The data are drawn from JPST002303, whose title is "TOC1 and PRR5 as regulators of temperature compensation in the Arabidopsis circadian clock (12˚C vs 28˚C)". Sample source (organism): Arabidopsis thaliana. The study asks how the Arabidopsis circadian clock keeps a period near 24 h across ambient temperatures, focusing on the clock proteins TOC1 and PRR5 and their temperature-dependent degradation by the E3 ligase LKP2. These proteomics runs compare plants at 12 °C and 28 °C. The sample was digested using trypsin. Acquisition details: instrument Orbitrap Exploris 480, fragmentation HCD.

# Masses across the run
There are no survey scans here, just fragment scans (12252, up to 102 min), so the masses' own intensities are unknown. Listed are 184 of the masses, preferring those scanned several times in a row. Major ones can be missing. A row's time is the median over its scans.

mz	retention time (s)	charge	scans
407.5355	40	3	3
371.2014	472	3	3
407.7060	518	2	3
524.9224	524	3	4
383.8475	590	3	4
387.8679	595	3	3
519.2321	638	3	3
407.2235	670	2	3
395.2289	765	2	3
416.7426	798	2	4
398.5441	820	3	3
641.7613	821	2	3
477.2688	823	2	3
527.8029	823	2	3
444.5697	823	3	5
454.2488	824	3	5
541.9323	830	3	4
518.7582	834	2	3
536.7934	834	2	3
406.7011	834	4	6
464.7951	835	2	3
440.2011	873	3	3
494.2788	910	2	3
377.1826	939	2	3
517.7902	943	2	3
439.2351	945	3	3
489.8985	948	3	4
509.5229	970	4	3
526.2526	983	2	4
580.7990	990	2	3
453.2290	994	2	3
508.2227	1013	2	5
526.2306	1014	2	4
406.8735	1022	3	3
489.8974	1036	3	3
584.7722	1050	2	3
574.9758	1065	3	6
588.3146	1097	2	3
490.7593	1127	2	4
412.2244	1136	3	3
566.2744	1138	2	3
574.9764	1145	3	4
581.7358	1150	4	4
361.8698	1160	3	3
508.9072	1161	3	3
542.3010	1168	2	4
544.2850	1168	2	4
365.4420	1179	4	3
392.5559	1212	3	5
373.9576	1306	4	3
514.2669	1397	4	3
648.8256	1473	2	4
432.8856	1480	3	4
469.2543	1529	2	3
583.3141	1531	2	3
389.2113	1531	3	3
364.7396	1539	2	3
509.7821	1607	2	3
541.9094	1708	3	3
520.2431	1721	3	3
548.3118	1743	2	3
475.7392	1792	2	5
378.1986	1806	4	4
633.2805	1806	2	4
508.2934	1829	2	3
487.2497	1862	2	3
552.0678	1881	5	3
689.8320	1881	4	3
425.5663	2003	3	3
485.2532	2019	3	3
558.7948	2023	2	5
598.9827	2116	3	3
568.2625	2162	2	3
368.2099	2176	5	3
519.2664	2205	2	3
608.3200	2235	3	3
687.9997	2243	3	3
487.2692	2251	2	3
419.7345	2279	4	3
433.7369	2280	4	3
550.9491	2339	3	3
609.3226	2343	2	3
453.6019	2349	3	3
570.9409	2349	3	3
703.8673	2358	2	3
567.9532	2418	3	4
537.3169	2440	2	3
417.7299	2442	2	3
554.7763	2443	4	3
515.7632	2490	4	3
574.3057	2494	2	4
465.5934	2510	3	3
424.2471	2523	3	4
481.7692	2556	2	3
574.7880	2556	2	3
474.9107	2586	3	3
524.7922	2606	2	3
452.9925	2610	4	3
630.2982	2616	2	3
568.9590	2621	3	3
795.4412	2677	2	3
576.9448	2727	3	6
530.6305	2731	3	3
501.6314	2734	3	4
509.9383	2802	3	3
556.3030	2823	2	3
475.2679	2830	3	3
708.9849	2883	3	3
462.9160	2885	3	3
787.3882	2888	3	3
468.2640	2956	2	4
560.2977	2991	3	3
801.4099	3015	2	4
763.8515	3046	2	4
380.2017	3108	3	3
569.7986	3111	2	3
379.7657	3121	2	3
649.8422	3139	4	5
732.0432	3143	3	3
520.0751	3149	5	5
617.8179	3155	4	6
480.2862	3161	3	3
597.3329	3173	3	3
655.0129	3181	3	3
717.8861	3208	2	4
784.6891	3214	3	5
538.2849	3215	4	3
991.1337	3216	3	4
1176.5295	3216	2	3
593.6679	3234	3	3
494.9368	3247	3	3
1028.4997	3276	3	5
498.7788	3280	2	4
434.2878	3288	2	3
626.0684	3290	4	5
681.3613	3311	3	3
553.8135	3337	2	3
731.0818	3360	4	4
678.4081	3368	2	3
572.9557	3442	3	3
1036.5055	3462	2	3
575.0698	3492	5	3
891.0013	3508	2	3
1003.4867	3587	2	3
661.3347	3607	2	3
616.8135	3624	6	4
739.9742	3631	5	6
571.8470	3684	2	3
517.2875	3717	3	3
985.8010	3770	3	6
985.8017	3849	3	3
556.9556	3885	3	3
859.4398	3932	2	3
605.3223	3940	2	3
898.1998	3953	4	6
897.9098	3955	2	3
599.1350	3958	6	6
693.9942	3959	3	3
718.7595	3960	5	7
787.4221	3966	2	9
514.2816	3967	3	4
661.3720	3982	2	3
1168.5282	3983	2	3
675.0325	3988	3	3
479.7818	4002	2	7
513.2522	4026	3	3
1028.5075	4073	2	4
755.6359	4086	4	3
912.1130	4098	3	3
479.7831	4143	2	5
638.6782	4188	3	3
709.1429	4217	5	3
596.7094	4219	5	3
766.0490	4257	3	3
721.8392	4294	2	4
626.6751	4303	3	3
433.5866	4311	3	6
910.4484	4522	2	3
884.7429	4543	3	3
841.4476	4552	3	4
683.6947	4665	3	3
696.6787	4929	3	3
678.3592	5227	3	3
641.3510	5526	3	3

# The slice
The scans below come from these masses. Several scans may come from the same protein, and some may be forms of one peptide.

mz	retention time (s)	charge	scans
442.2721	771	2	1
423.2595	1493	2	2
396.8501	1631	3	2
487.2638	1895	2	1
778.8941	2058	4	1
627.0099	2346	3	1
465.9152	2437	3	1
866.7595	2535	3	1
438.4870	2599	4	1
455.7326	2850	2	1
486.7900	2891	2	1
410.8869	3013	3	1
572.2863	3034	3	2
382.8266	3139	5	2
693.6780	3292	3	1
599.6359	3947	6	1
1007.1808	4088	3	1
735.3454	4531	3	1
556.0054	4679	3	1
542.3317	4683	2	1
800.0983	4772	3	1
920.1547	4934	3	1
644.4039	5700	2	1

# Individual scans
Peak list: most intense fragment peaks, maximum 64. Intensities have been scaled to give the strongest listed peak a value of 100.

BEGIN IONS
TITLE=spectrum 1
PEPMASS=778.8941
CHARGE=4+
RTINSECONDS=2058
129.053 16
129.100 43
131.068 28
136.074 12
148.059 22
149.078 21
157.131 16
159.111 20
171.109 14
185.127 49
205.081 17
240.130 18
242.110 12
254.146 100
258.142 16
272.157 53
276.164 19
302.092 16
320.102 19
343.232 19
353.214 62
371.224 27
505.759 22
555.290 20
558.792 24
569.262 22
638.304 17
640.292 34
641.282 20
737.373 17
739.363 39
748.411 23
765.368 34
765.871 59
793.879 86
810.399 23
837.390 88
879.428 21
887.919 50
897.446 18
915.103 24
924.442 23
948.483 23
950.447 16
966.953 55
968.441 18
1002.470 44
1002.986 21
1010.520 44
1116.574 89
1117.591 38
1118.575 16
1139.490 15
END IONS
Plausible peptides:
1) LASVPSGGGGGVAVASATSGGGGGGGAPAAESKKEEK [0.90]
Annotated peaks:
| m/z | ion |
|---|---|
| 748.411 | y6 |
| 948.483 | y8 |
| 1116.574 | y10 |
| 558.792 | y10 2+ |
| 765.368 | y17 2+ |
| 793.879 | y18 2+ |
| 837.390 | y19 2+ |
| 887.919 | y20 2+ |
| 966.953 | y22 2+ |
| 1002.470 | y23 2+ |
| 185.127 | b2 |
| 272.157 | b3 |
| 371.224 | b4 |
| 1010.520 | b13 |
| 129.100 | y1-H2O |
| 258.142 | y2-H2O |
| 254.146 | b3-H2O |
| 353.214 | b4-H2O |
| 157.131 | a2 |
| 343.232 | a4 |
| 171.109 | int(VA) |
| 240.130 | int(APA) |
| 242.110 | int(PSG) |
| 765.871 | y17 2+ isotope |

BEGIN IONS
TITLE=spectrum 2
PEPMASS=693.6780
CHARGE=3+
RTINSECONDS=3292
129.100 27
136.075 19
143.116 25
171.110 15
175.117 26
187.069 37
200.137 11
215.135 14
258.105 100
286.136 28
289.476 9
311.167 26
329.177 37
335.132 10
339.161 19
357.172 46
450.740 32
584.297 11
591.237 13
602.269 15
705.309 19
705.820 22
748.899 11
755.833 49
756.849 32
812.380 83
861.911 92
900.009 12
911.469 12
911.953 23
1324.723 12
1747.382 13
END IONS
Plausible peptides:
1) ADAVVLTYAC[Carbamidomethyl]DRPETLER [0.90]
Annotated peaks:
| m/z | ion |
|---|---|
| 175.117 | y1 |
| 450.740 | y7 2+ |
| 705.309 | y11 2+ |
| 755.833 | y12 2+ |
| 812.380 | y13 2+ |
| 861.911 | y14 2+ |
| 187.069 | b2 |
| 258.105 | b3 |
| 357.172 | b4 |
| 339.161 | b4-H2O |
| 329.177 | a4 |
| 143.116 | int(AV-CO) |
| 171.110 | int(AV) |
| 215.135 | int(LT) |
| 286.136 | int(DAV) |
| 136.075 | imm Y |

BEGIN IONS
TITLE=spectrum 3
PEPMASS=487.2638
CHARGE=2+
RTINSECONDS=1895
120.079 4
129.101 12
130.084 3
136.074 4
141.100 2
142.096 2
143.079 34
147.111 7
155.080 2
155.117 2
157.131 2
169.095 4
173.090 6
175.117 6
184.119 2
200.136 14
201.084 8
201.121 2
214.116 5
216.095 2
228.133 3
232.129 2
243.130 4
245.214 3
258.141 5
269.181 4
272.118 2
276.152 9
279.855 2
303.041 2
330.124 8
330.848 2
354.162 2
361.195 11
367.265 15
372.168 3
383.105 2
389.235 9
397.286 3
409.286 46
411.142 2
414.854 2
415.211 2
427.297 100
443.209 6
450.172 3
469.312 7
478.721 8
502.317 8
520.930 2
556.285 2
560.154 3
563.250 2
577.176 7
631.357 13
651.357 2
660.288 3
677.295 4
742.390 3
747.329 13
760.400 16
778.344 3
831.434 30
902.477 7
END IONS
Plausible peptides:
1) AAAEELLEK [0.99]
Annotated peaks:
| m/z | ion |
|---|---|
| 147.111 | y1 |
| 276.152 | y2 |
| 389.235 | y3 |
| 502.317 | y4 |
| 631.357 | y5 |
| 760.400 | y6 |
| 831.434 | y7 |
| 902.477 | y8 |
| 143.079 | b2 |
| 214.116 | b3 |
| 129.101 | y1-H2O |
| 130.084 | y1-NH3 |
| 258.141 | y2-H2O |
| 742.390 | y6-H2O |
| 330.124 | int(AEE) |
| 443.209 | int(AEEL) |
Likely also present: IKEQAITNLC[Carbamidomethyl]DR [z=3] - y1 175.117, y3 450.172, y4 563.250, y5 677.295, y6 778.344

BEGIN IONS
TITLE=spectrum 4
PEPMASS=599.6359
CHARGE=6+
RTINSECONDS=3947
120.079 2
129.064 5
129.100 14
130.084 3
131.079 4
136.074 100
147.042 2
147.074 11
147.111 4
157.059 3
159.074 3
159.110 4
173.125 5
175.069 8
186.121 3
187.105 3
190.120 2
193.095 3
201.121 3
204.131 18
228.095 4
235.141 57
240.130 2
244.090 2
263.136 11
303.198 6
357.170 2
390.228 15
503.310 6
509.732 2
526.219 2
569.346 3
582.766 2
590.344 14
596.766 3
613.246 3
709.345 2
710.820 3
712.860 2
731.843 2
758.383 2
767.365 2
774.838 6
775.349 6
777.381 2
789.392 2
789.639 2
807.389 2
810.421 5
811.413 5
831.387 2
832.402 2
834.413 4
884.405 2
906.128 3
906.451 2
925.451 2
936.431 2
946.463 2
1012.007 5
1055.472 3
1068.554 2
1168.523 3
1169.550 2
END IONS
Plausible peptides: unidentified

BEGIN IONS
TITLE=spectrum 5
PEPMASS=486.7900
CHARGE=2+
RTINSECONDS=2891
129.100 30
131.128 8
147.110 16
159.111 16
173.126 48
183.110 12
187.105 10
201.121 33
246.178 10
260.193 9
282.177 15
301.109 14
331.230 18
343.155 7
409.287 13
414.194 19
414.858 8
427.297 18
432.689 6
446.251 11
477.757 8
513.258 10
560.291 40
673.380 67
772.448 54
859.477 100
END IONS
Plausible peptides:
1) ISVLNDALK [0.99]
Annotated peaks:
| m/z | ion |
|---|---|
| 147.110 | y1 |
| 260.193 | y2 |
| 331.230 | y3 |
| 446.251 | y4 |
| 560.291 | y5 |
| 673.380 | y6 |
| 772.448 | y7 |
| 859.477 | y8 |
| 201.121 | b2 |
| 129.100 | y1-H2O |
| 183.110 | b2-H2O |
| 282.177 | b3-H2O |
| 173.126 | a2 |
| 159.111 | int(SV-CO) |
| 187.105 | int(SV) |
| 301.109 | int(NDA) |
| 343.155 | int(LND) |
| 414.194 | int(LNDA) |

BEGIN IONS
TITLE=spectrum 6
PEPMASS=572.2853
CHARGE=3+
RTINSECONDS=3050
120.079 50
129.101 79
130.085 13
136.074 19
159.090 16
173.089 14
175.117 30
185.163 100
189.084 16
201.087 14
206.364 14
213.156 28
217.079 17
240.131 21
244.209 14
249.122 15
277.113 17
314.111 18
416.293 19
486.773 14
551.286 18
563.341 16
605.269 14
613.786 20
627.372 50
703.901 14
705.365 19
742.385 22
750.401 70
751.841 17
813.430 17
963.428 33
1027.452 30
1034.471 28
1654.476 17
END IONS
Plausible peptides:
1) LVFEKAEEM[Oxidation]AQTFR [0.90]
Annotated peaks:
| m/z | ion |
|---|---|
| 175.117 | y1 |
| 551.286 | y4 |
| 613.786 | y10 2+ |
| 751.841 | y12 2+ |
| 213.156 | b2 |
| 1034.471 | y9-CH4SO |
| 605.269 | y10-NH3 2+ |
| 185.163 | a2 |
| 120.079 | imm F |

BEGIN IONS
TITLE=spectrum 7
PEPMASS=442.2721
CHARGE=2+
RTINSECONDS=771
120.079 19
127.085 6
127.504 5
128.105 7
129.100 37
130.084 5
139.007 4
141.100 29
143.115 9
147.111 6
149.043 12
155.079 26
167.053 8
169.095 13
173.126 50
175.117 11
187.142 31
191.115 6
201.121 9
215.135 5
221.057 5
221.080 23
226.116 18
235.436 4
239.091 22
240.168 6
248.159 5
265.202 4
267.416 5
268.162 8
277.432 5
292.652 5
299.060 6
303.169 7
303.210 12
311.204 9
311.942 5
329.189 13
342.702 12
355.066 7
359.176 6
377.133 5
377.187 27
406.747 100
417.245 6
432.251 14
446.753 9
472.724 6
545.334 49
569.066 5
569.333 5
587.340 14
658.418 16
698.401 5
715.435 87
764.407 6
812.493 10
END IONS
Plausible peptides:
1) APGILERK [0.99]
Annotated peaks:
| m/z | ion |
|---|---|
| 147.111 | y1 |
| 303.210 | y2 |
| 432.251 | y3 |
| 545.334 | y4 |
| 658.418 | y5 |
| 715.435 | y6 |
| 812.493 | y7 |
| 406.747 | y7 2+ |
| 169.095 | b2 |
| 226.116 | b3 |
| 129.100 | y1-H2O |
| 130.084 | y1-NH3 |
| 141.100 | a2 |
| 127.085 | int(PG-CO) |
| 155.079 | int(PG) |
| 268.162 | int(PGI) |

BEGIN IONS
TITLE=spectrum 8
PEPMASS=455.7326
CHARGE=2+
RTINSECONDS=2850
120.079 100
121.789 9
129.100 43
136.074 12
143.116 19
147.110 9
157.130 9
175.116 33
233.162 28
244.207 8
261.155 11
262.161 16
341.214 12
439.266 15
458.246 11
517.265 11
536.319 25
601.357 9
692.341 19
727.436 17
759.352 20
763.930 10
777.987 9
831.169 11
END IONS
Plausible peptides: unidentified

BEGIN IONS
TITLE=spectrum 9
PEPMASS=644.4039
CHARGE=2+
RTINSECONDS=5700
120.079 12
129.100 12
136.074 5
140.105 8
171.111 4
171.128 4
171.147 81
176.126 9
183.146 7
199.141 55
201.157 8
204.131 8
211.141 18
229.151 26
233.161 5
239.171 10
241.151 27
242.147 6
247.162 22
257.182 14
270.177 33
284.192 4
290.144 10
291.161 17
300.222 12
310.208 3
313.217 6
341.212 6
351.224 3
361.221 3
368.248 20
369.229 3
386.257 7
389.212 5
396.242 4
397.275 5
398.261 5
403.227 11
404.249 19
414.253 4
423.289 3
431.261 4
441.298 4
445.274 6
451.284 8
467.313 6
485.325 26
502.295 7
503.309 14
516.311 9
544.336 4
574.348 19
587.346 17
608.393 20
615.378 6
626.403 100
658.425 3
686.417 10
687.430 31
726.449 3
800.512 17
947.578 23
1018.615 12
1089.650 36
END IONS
Plausible peptides:
1) VVAAFLLAVLSGK [0.99]
Annotated peaks:
| m/z | ion |
|---|---|
| 204.131 | y2 |
| 291.161 | y3 |
| 503.309 | y5 |
| 574.348 | y6 |
| 687.430 | y7 |
| 800.512 | y8 |
| 947.578 | y9 |
| 1018.615 | y10 |
| 1089.650 | y11 |
| 199.141 | b2 |
| 270.177 | b3 |
| 341.212 | b4 |
| 129.100 | y1-H2O |
| 171.147 | a2 |
| 313.217 | a4 |
| 171.111 | int(VA) |
| 242.147 | int(VAA) |
| 284.192 | int(LAV) |
| 290.144 | int(AAF) |
| 389.212 | int(VAAF) |
| 397.275 | int(LLAV) |
| 403.227 | int(AAFL) |
| 445.274 | int(AFLL) |
| 120.079 | imm F |

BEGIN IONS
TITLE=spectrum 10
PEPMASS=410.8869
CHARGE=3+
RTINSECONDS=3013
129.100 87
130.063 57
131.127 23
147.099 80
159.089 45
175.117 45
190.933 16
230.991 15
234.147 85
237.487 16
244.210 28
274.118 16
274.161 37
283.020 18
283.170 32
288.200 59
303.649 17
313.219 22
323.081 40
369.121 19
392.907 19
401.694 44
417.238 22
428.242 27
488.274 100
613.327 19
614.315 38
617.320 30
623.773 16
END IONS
Plausible peptides:
1) KLADWEAELR [0.99]
Annotated peaks:
| m/z | ion |
|---|---|
| 175.117 | y1 |
| 288.200 | y2 |
| 417.238 | y3 |
| 488.274 | y4 |
| 617.320 | y5 |
| 313.219 | b3 |
| 428.242 | b4 |
| 614.315 | b5 |
| 159.089 | imm W |

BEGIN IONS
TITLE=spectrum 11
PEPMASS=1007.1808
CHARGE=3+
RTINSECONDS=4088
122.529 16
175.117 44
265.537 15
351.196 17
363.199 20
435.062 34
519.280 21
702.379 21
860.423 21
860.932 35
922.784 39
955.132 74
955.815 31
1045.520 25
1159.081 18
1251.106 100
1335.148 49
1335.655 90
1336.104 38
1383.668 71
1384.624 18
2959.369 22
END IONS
Plausible peptides:
1) VGPPPAPSGGLPGTDNSDQARDFALALKDR [0.60]
Annotated peaks:
| m/z | ion |
|---|---|
| 175.117 | y1 |
| 702.379 | y12 2+ |
| 860.423 | y15 2+ |
| 1045.520 | y19 2+ |
| 1159.081 | y22 2+ |
| 1251.106 | y24 2+ |
| 1335.148 | y26 2+ |
| 1383.668 | y27 2+ |
| 922.784 | y27 3+ |
| 955.132 | y28 3+ |
| 351.196 | b4 |
| 519.280 | b6 |
| 363.199 | int(PPPA) |
| 860.932 | y15 2+ isotope |
| 1335.655 | y26 2+ isotope |

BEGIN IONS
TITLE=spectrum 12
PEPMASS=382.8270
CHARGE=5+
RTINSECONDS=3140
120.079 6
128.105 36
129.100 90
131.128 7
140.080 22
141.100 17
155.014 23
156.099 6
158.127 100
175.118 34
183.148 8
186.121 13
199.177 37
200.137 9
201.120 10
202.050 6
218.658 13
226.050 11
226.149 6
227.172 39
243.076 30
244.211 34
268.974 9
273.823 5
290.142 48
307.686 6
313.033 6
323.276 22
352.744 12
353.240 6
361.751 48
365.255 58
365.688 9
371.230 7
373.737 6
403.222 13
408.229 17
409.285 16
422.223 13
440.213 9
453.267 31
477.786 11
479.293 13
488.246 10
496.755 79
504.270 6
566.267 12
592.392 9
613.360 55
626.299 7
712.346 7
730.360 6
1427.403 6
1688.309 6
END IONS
Plausible peptides:
1) AKESAKDIINVKPLIDR [0.99]
Annotated peaks:
| m/z | ion |
|---|---|
| 175.118 | y1 |
| 290.142 | y2 |
| 403.222 | y3 |
| 613.360 | y5 |
| 371.230 | y6 2+ |
| 477.786 | y8 2+ |
| 200.137 | b2 |
| 730.360 | b7 |
| 365.688 | b7 2+ |
| 422.223 | b8 2+ |
| 712.346 | b7-H2O |

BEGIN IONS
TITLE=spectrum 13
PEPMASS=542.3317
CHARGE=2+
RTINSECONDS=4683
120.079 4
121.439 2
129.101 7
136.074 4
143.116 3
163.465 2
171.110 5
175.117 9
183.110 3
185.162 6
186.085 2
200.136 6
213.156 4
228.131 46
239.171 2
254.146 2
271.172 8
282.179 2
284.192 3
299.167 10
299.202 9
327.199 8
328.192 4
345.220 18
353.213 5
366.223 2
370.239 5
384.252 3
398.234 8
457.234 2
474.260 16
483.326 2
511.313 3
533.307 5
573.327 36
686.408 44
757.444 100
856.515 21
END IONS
Plausible peptides:
1) GGLVALVEGLR [0.99]
Annotated peaks:
| m/z | ion |
|---|---|
| 175.117 | y1 |
| 345.220 | y3 |
| 474.260 | y4 |
| 573.327 | y5 |
| 686.408 | y6 |
| 757.444 | y7 |
| 856.515 | y8 |
| 228.131 | b3 |
| 327.199 | b4 |
| 398.234 | b5 |
| 511.313 | b6 |
| 271.172 | y2-NH3 |
| 328.192 | y3-NH3 |
| 457.234 | y4-NH3 |
| 200.136 | a3 |
| 299.202 | a4 |
| 370.239 | a5 |
| 143.116 | int(GL-CO) |
| 171.110 | int(GL) |
| 185.162 | int(LV-CO) |
| 213.156 | int(LV) |
| 284.192 | int(LVA) |

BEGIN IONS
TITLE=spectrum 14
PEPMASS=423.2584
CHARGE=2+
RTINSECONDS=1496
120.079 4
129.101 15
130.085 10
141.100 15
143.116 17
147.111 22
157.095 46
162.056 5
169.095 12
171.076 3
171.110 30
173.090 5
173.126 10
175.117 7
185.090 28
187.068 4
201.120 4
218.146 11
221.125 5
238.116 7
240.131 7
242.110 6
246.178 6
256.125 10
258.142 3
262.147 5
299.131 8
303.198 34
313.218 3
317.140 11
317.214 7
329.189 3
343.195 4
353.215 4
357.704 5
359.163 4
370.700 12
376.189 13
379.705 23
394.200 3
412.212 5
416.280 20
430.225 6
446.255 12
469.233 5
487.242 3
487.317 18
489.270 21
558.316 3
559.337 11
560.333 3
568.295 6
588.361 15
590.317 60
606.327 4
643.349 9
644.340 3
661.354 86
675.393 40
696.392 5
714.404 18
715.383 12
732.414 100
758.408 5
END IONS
Plausible peptides:
1) LGSTAIGVK [0.99]
Annotated peaks:
| m/z | ion |
|---|---|
| 147.111 | y1 |
| 246.178 | y2 |
| 303.198 | y3 |
| 416.280 | y4 |
| 487.317 | y5 |
| 588.361 | y6 |
| 675.393 | y7 |
| 732.414 | y8 |
| 171.110 | b2 |
| 258.142 | b3 |
| 430.225 | b5 |
| 129.101 | y1-H2O |
| 130.085 | y1-NH3 |
| 714.404 | y8-H2O |
| 715.383 | y8-NH3 |
| 357.704 | y8-H2O 2+ |
| 240.131 | b3-H2O |
| 412.212 | b5-H2O |
| 143.116 | a2 |
| 317.140 | int(GSTA) |
| 343.195 | int(TAIG) |

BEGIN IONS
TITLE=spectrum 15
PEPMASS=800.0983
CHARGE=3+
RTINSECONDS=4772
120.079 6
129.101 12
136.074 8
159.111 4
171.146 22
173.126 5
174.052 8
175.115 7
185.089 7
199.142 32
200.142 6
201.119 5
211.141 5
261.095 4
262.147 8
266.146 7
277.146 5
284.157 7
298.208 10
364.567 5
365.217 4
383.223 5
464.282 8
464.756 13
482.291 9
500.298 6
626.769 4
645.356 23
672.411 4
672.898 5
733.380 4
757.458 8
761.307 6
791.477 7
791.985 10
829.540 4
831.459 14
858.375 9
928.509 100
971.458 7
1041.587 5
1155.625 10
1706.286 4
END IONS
Plausible peptides:
1) VVVTTPLSTC[Carbamidomethyl]NANLPSVGNLVSR [0.90]
Annotated peaks:
| m/z | ion |
|---|---|
| 175.115 | y1 |
| 262.147 | y2 |
| 645.356 | y6 |
| 831.459 | y8 |
| 928.509 | y9 |
| 464.756 | y9 2+ |
| 1041.587 | y10 |
| 1155.625 | y11 |
| 199.142 | b2 |
| 298.208 | b3 |
| 500.298 | b5 |
| 482.291 | b5-H2O |
| 171.146 | a2 |
| 173.126 | int(VT-CO) |
| 185.089 | int(PS) |
| 201.119 | int(VT) |
| 211.141 | int(PL) |
| 266.146 | int(PSV-H2O) |
| 284.157 | int(PSV) |

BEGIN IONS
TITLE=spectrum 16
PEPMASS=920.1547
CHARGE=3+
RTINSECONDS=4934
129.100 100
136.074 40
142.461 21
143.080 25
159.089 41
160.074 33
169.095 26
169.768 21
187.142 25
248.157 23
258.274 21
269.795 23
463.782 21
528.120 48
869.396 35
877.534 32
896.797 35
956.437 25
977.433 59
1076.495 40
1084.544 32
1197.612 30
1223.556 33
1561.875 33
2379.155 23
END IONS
Plausible peptides:
1) AAAEELLEKEIPLKFVEVDEEQTK [0.90]
Annotated peaks:
| m/z | ion |
|---|---|
| 248.157 | y2 |
| 977.433 | y8 |
| 1076.495 | y9 |
| 1223.556 | y10 |
| 143.080 | b2 |
| 1084.544 | b10 |
| 1197.612 | b11 |
| 129.100 | y1-H2O |

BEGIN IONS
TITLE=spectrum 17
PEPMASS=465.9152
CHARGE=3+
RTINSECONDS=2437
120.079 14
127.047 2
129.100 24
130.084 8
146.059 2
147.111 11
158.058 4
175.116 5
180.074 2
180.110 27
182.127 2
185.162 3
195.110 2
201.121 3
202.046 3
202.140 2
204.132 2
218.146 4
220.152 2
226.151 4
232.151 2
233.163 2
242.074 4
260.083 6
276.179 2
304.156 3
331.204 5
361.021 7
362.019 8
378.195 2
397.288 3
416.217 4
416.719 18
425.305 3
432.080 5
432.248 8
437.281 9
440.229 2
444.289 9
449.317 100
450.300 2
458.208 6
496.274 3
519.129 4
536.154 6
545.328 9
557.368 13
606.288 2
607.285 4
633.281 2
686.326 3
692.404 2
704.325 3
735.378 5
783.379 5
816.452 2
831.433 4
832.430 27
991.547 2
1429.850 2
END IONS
Plausible peptides:
1) KM[Oxidation]ELDAFLKER [0.90]
Annotated peaks:
| m/z | ion |
|---|---|
| 175.116 | y1 |
| 304.156 | y2 |
| 432.248 | y3 |
| 545.328 | y4 |
| 692.404 | y5 |
| 991.547 | y8 |
| 496.274 | y8 2+ |
| 633.281 | b5 |
| 704.325 | b6 |
| 120.079 | imm F |

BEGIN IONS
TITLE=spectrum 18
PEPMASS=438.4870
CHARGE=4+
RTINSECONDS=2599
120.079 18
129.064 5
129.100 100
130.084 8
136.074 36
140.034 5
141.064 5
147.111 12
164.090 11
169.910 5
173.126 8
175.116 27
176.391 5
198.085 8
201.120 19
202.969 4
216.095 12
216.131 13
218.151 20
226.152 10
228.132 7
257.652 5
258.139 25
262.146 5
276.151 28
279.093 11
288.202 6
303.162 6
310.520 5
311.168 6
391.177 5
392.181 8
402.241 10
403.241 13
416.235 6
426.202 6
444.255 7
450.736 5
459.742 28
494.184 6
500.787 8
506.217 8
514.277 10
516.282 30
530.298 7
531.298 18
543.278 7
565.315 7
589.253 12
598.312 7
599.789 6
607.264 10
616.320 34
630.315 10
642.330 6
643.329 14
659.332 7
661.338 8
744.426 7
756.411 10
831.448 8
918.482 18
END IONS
Plausible peptides:
1) YDLNTIISSKPKDEK [0.99]
Annotated peaks:
| m/z | ion |
|---|---|
| 147.111 | y1 |
| 276.151 | y2 |
| 391.177 | y3 |
| 616.320 | y5 |
| 744.426 | y6 |
| 831.448 | y7 |
| 918.482 | y8 |
| 459.742 | y8 2+ |
| 516.282 | y9 2+ |
| 279.093 | b2 |
| 392.181 | b3 |
| 506.217 | b4 |
| 607.264 | b5 |
| 129.100 | y1-H2O |
| 130.084 | y1-NH3 |
| 258.139 | y2-H2O |
| 598.312 | y5-H2O |
| 450.736 | y8-H2O 2+ |
| 589.253 | b5-H2O |
| 303.162 | int(SSK) |
| 136.074 | imm Y |

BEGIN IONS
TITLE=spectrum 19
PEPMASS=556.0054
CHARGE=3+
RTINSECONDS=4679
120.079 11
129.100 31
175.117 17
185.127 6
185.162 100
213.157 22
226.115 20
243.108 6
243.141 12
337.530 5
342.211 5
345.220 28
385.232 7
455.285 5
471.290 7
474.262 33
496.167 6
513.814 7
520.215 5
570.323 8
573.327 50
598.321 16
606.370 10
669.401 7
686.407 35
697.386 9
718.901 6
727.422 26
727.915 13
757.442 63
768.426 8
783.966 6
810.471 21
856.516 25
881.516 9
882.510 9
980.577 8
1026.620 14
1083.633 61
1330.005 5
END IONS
Against scan 13, this peptide measures about 582.35 Da heavier. Recurring here: scan 13's y1, y3, y4, y5, y6, y7 and y8. Moved by the same mass: that scan's b3 to 810.471 (b9 here), b5 to 980.577 (b11 here).
Plausible peptides:
1) VIGANKGGLVALVEGLR [0.99]
Annotated peaks:
| m/z | ion |
|---|---|
| 175.117 | y1 |
| 345.220 | y3 |
| 474.262 | y4 |
| 573.327 | y5 |
| 686.407 | y6 |
| 757.442 | y7 |
| 856.516 | y8 |
| 1026.620 | y10 |
| 513.814 | y10 2+ |
| 1083.633 | y11 |
| 606.370 | y12 2+ |
| 727.422 | y15 2+ |
| 783.966 | y16 2+ |
| 213.157 | b2 |
| 697.386 | b8 |
| 810.471 | b9 |
| 980.577 | b11 |
| 718.901 | y15-NH3 2+ |
| 185.162 | a2 |
| 669.401 | a8 |
| 185.127 | int(AL) |
| 243.108 | int(GAN) |
| 243.141 | int(NK) |

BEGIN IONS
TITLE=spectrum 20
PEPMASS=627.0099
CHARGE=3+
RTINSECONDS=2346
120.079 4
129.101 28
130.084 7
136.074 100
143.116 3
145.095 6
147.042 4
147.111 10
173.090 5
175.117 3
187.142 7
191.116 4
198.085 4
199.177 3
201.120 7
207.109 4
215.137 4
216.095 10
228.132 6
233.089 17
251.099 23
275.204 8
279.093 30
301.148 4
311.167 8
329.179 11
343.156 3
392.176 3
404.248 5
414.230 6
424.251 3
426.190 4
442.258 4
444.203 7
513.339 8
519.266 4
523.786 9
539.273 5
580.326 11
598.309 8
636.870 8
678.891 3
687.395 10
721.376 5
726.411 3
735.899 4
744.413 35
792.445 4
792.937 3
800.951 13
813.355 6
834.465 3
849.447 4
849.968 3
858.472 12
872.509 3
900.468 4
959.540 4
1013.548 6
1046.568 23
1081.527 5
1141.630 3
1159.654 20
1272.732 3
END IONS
Compared with scan 18, the neutral mass is about 128.09 Da heavier. The peaks in common include scan 18's b2, b3 and y1. Shifted by that mass: scan 18's y2 to 404.248 (y3 here), y3 to 519.266 (y4 here), y5 to 744.413 (y6 here), y6 to 872.509 (y7 here), y7 to 959.540 (y8 here).
Plausible peptides:
1) YDLNTIISSKPKDEKK [0.99]
Annotated peaks:
| m/z | ion |
|---|---|
| 147.111 | y1 |
| 275.204 | y2 |
| 404.248 | y3 |
| 519.266 | y4 |
| 744.413 | y6 |
| 872.509 | y7 |
| 959.540 | y8 |
| 1046.568 | y9 |
| 523.786 | y9 2+ |
| 1159.654 | y10 |
| 580.326 | y10 2+ |
| 1272.732 | y11 |
| 636.870 | y11 2+ |
| 687.395 | y12 2+ |
| 800.951 | y14 2+ |
| 858.472 | y15 2+ |
| 279.093 | b2 |
| 392.176 | b3 |
| 129.101 | y1-H2O |
| 130.084 | y1-NH3 |
| 726.411 | y6-H2O |
| 1141.630 | y10-H2O |
| 735.899 | y13-NH3 2+ |
| 792.445 | y14-NH3 2+ |
| 251.099 | a2 |
| 187.142 | int(TI-CO) |
| 198.085 | int(NT-H2O) |
| 201.120 | int(IS) |
| 215.137 | int(TI) |
| 216.095 | int(NT) |
| 228.132 | int(LN) |
| 311.167 | int(LNT-H2O) |
| 329.179 | int(LNT) |
| 343.156 | int(DLN) |
| 442.258 | int(LNTI) |
| 444.203 | int(DLNT) |
| 598.309 | int(PKDEK) |
| 136.074 | imm Y |

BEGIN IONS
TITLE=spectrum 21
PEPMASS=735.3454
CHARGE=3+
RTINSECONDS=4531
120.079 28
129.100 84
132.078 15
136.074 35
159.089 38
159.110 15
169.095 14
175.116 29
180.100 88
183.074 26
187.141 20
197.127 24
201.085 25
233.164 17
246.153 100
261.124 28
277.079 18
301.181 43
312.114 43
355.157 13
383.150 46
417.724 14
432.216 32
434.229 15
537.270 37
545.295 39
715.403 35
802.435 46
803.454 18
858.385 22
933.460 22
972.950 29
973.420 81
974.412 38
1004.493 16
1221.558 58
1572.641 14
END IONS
Plausible peptides:
1) IM[Oxidation]EIDDHIGC[Carbamidomethyl]AMSGLIADAR [0.90]
Annotated peaks:
| m/z | ion |
|---|---|
| 175.116 | y1 |
| 246.153 | y2 |
| 432.216 | y4 |
| 545.295 | y5 |
| 715.403 | y7 |
| 802.435 | y8 |
| 1221.558 | y12 |
| 261.124 | b2 |
| 197.127 | b2-CH4SO |

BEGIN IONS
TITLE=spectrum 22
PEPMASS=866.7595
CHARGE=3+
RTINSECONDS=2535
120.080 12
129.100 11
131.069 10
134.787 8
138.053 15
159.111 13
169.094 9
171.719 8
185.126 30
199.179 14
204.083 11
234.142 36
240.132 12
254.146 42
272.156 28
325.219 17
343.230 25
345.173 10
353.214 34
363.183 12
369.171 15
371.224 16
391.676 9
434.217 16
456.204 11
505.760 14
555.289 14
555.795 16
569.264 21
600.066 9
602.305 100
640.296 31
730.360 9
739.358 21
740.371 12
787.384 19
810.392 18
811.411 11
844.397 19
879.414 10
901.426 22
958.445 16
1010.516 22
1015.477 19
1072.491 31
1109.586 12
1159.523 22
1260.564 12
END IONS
Against scan 1, the neutral mass is about 514.29 Da lighter. Recurring here: that scan's b2, b3, b4 and b13.
Plausible peptides:
1) LASVPSGGGGGVAVASATSGGGGGGGAPAAESK [0.99]
Annotated peaks:
| m/z | ion |
|---|---|
| 234.142 | y2 |
| 363.183 | y3 |
| 434.217 | y4 |
| 602.305 | y6 |
| 730.360 | y8 |
| 787.384 | y9 |
| 844.397 | y10 |
| 901.426 | y11 |
| 958.445 | y12 |
| 1015.477 | y13 |
| 1072.491 | y14 |
| 1159.523 | y15 |
| 1260.564 | y16 |
| 185.126 | b2 |
| 272.156 | b3 |
| 371.224 | b4 |
| 1010.516 | b13 |
| 1109.586 | b14 |
| 129.100 | y1-H2O |
| 345.173 | y3-H2O |
| 254.146 | b3-H2O |
| 353.214 | b4-H2O |
| 343.230 | a4 |
| 169.094 | int(AP) |
| 240.132 | int(APA) |
| 369.171 | int(PAAE) |
| 456.204 | int(PAAES) |

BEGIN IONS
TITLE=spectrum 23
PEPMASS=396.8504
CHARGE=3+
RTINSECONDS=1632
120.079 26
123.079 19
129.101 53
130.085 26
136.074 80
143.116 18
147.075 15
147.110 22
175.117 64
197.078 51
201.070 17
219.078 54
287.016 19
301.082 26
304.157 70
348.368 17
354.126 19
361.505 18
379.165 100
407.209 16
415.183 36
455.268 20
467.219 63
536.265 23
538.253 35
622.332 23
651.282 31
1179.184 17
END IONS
Plausible peptides:
1) KMFEDAYER [0.99]
Annotated peaks:
| m/z | ion |
|---|---|
| 175.117 | y1 |
| 304.157 | y2 |
| 467.219 | y3 |
| 538.253 | y4 |
| 407.209 | b3 |
| 651.282 | b5 |
| 120.079 | imm F |
| 136.074 | imm Y |

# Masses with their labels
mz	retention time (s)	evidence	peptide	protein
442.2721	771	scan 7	APGILERK	ATPA
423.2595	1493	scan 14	LGSTAIGVK	PAE1 (or a close relative)
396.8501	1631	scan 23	KMFEDAYER	RPS1
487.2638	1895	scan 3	AAAEELLEK	RPS1
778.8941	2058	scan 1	LASVPSGGGGGVAVASATSGGGGGGGAPAAESKKEEK	hypothetical protein (A0A5S9X1S0)
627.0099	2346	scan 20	YDLNTIISSKPKDEKK	PSBQ1
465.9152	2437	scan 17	KM[Oxidation]ELDAFLKER	ATPA
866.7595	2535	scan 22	LASVPSGGGGGVAVASATSGGGGGGGAPAAESK	hypothetical protein (A0A5S9X1S0)
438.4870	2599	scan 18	YDLNTIISSKPKDEK	PSBQ1
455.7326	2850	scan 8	unassigned	-
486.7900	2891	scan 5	ISVLNDALK	RPS15AA
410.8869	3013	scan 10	KLADWEAELR	SCAMP4
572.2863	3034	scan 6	LVFEKAEEM[Oxidation]AQTFR	RPS1
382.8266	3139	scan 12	AKESAKDIINVKPLIDR	PSBQ1
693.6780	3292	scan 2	ADAVVLTYAC[Carbamidomethyl]DRPETLER	MIRO1
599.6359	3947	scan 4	unassigned	-
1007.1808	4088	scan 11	VGPPPAPSGGLPGTDNSDQARDFALALKDR (uncertain)	a variant or close relative of PSBQ1, if the peptide is right
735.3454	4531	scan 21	IM[Oxidation]EIDDHIGC[Carbamidomethyl]AMSGLIADAR	PAE1 (or a close relative)
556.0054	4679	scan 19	VIGANKGGLVALVEGLR	RPS1
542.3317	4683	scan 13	GGLVALVEGLR	RPS1
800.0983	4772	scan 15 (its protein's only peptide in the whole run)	VVVTTPLSTC[Carbamidomethyl]NANLPSVGNLVSR	Pollen Ole e 1 allergen and extensin family protein (Q9LUR8) (rests on one peptide)
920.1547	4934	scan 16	AAAEELLEKEIPLKFVEVDEEQTK	RPS1
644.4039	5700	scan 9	VVAAFLLAVLSGK	hypothetical protein (A0A5S9X1S0)

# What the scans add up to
- Scans 1, 9 and 22: 3 peptides of hypothetical protein (AT9943_LOCUS7855, A0A5S9X1S0). These scans cover residues 62-98 and 174-186 of its 286 residues.
- Scans 3, 6, 13, 16, 19 and 23: 6 peptides of Small ribosomal subunit protein bS1c (RPS1, Q93VC7). These scans cover residues 61-69, 194-210, 222-245 and 347-360 of its 416 residues.
- Scans 7 and 17: 2 peptides of ATP synthase subunit alpha, mitochondrial (ATPA, P92549). These scans cover residues 135-142 and 492-502 of its 507 residues.
- Scans 12, 18 and 20: 3 peptides of Oxygen-evolving enhancer protein 3-1, chloroplastic (PSBQ1, Q9XFT3). These scans cover residues 127-143 and 162-177 of its 224 residues. Scan 11 may belong here too.
- Scans 14 and 21: 2 peptides of Proteasome subunit alpha type-5-A (PAE1, O81149). These scans cover residues 33-41 and 67-86 of its 237 residues. Each could also come from a close relative.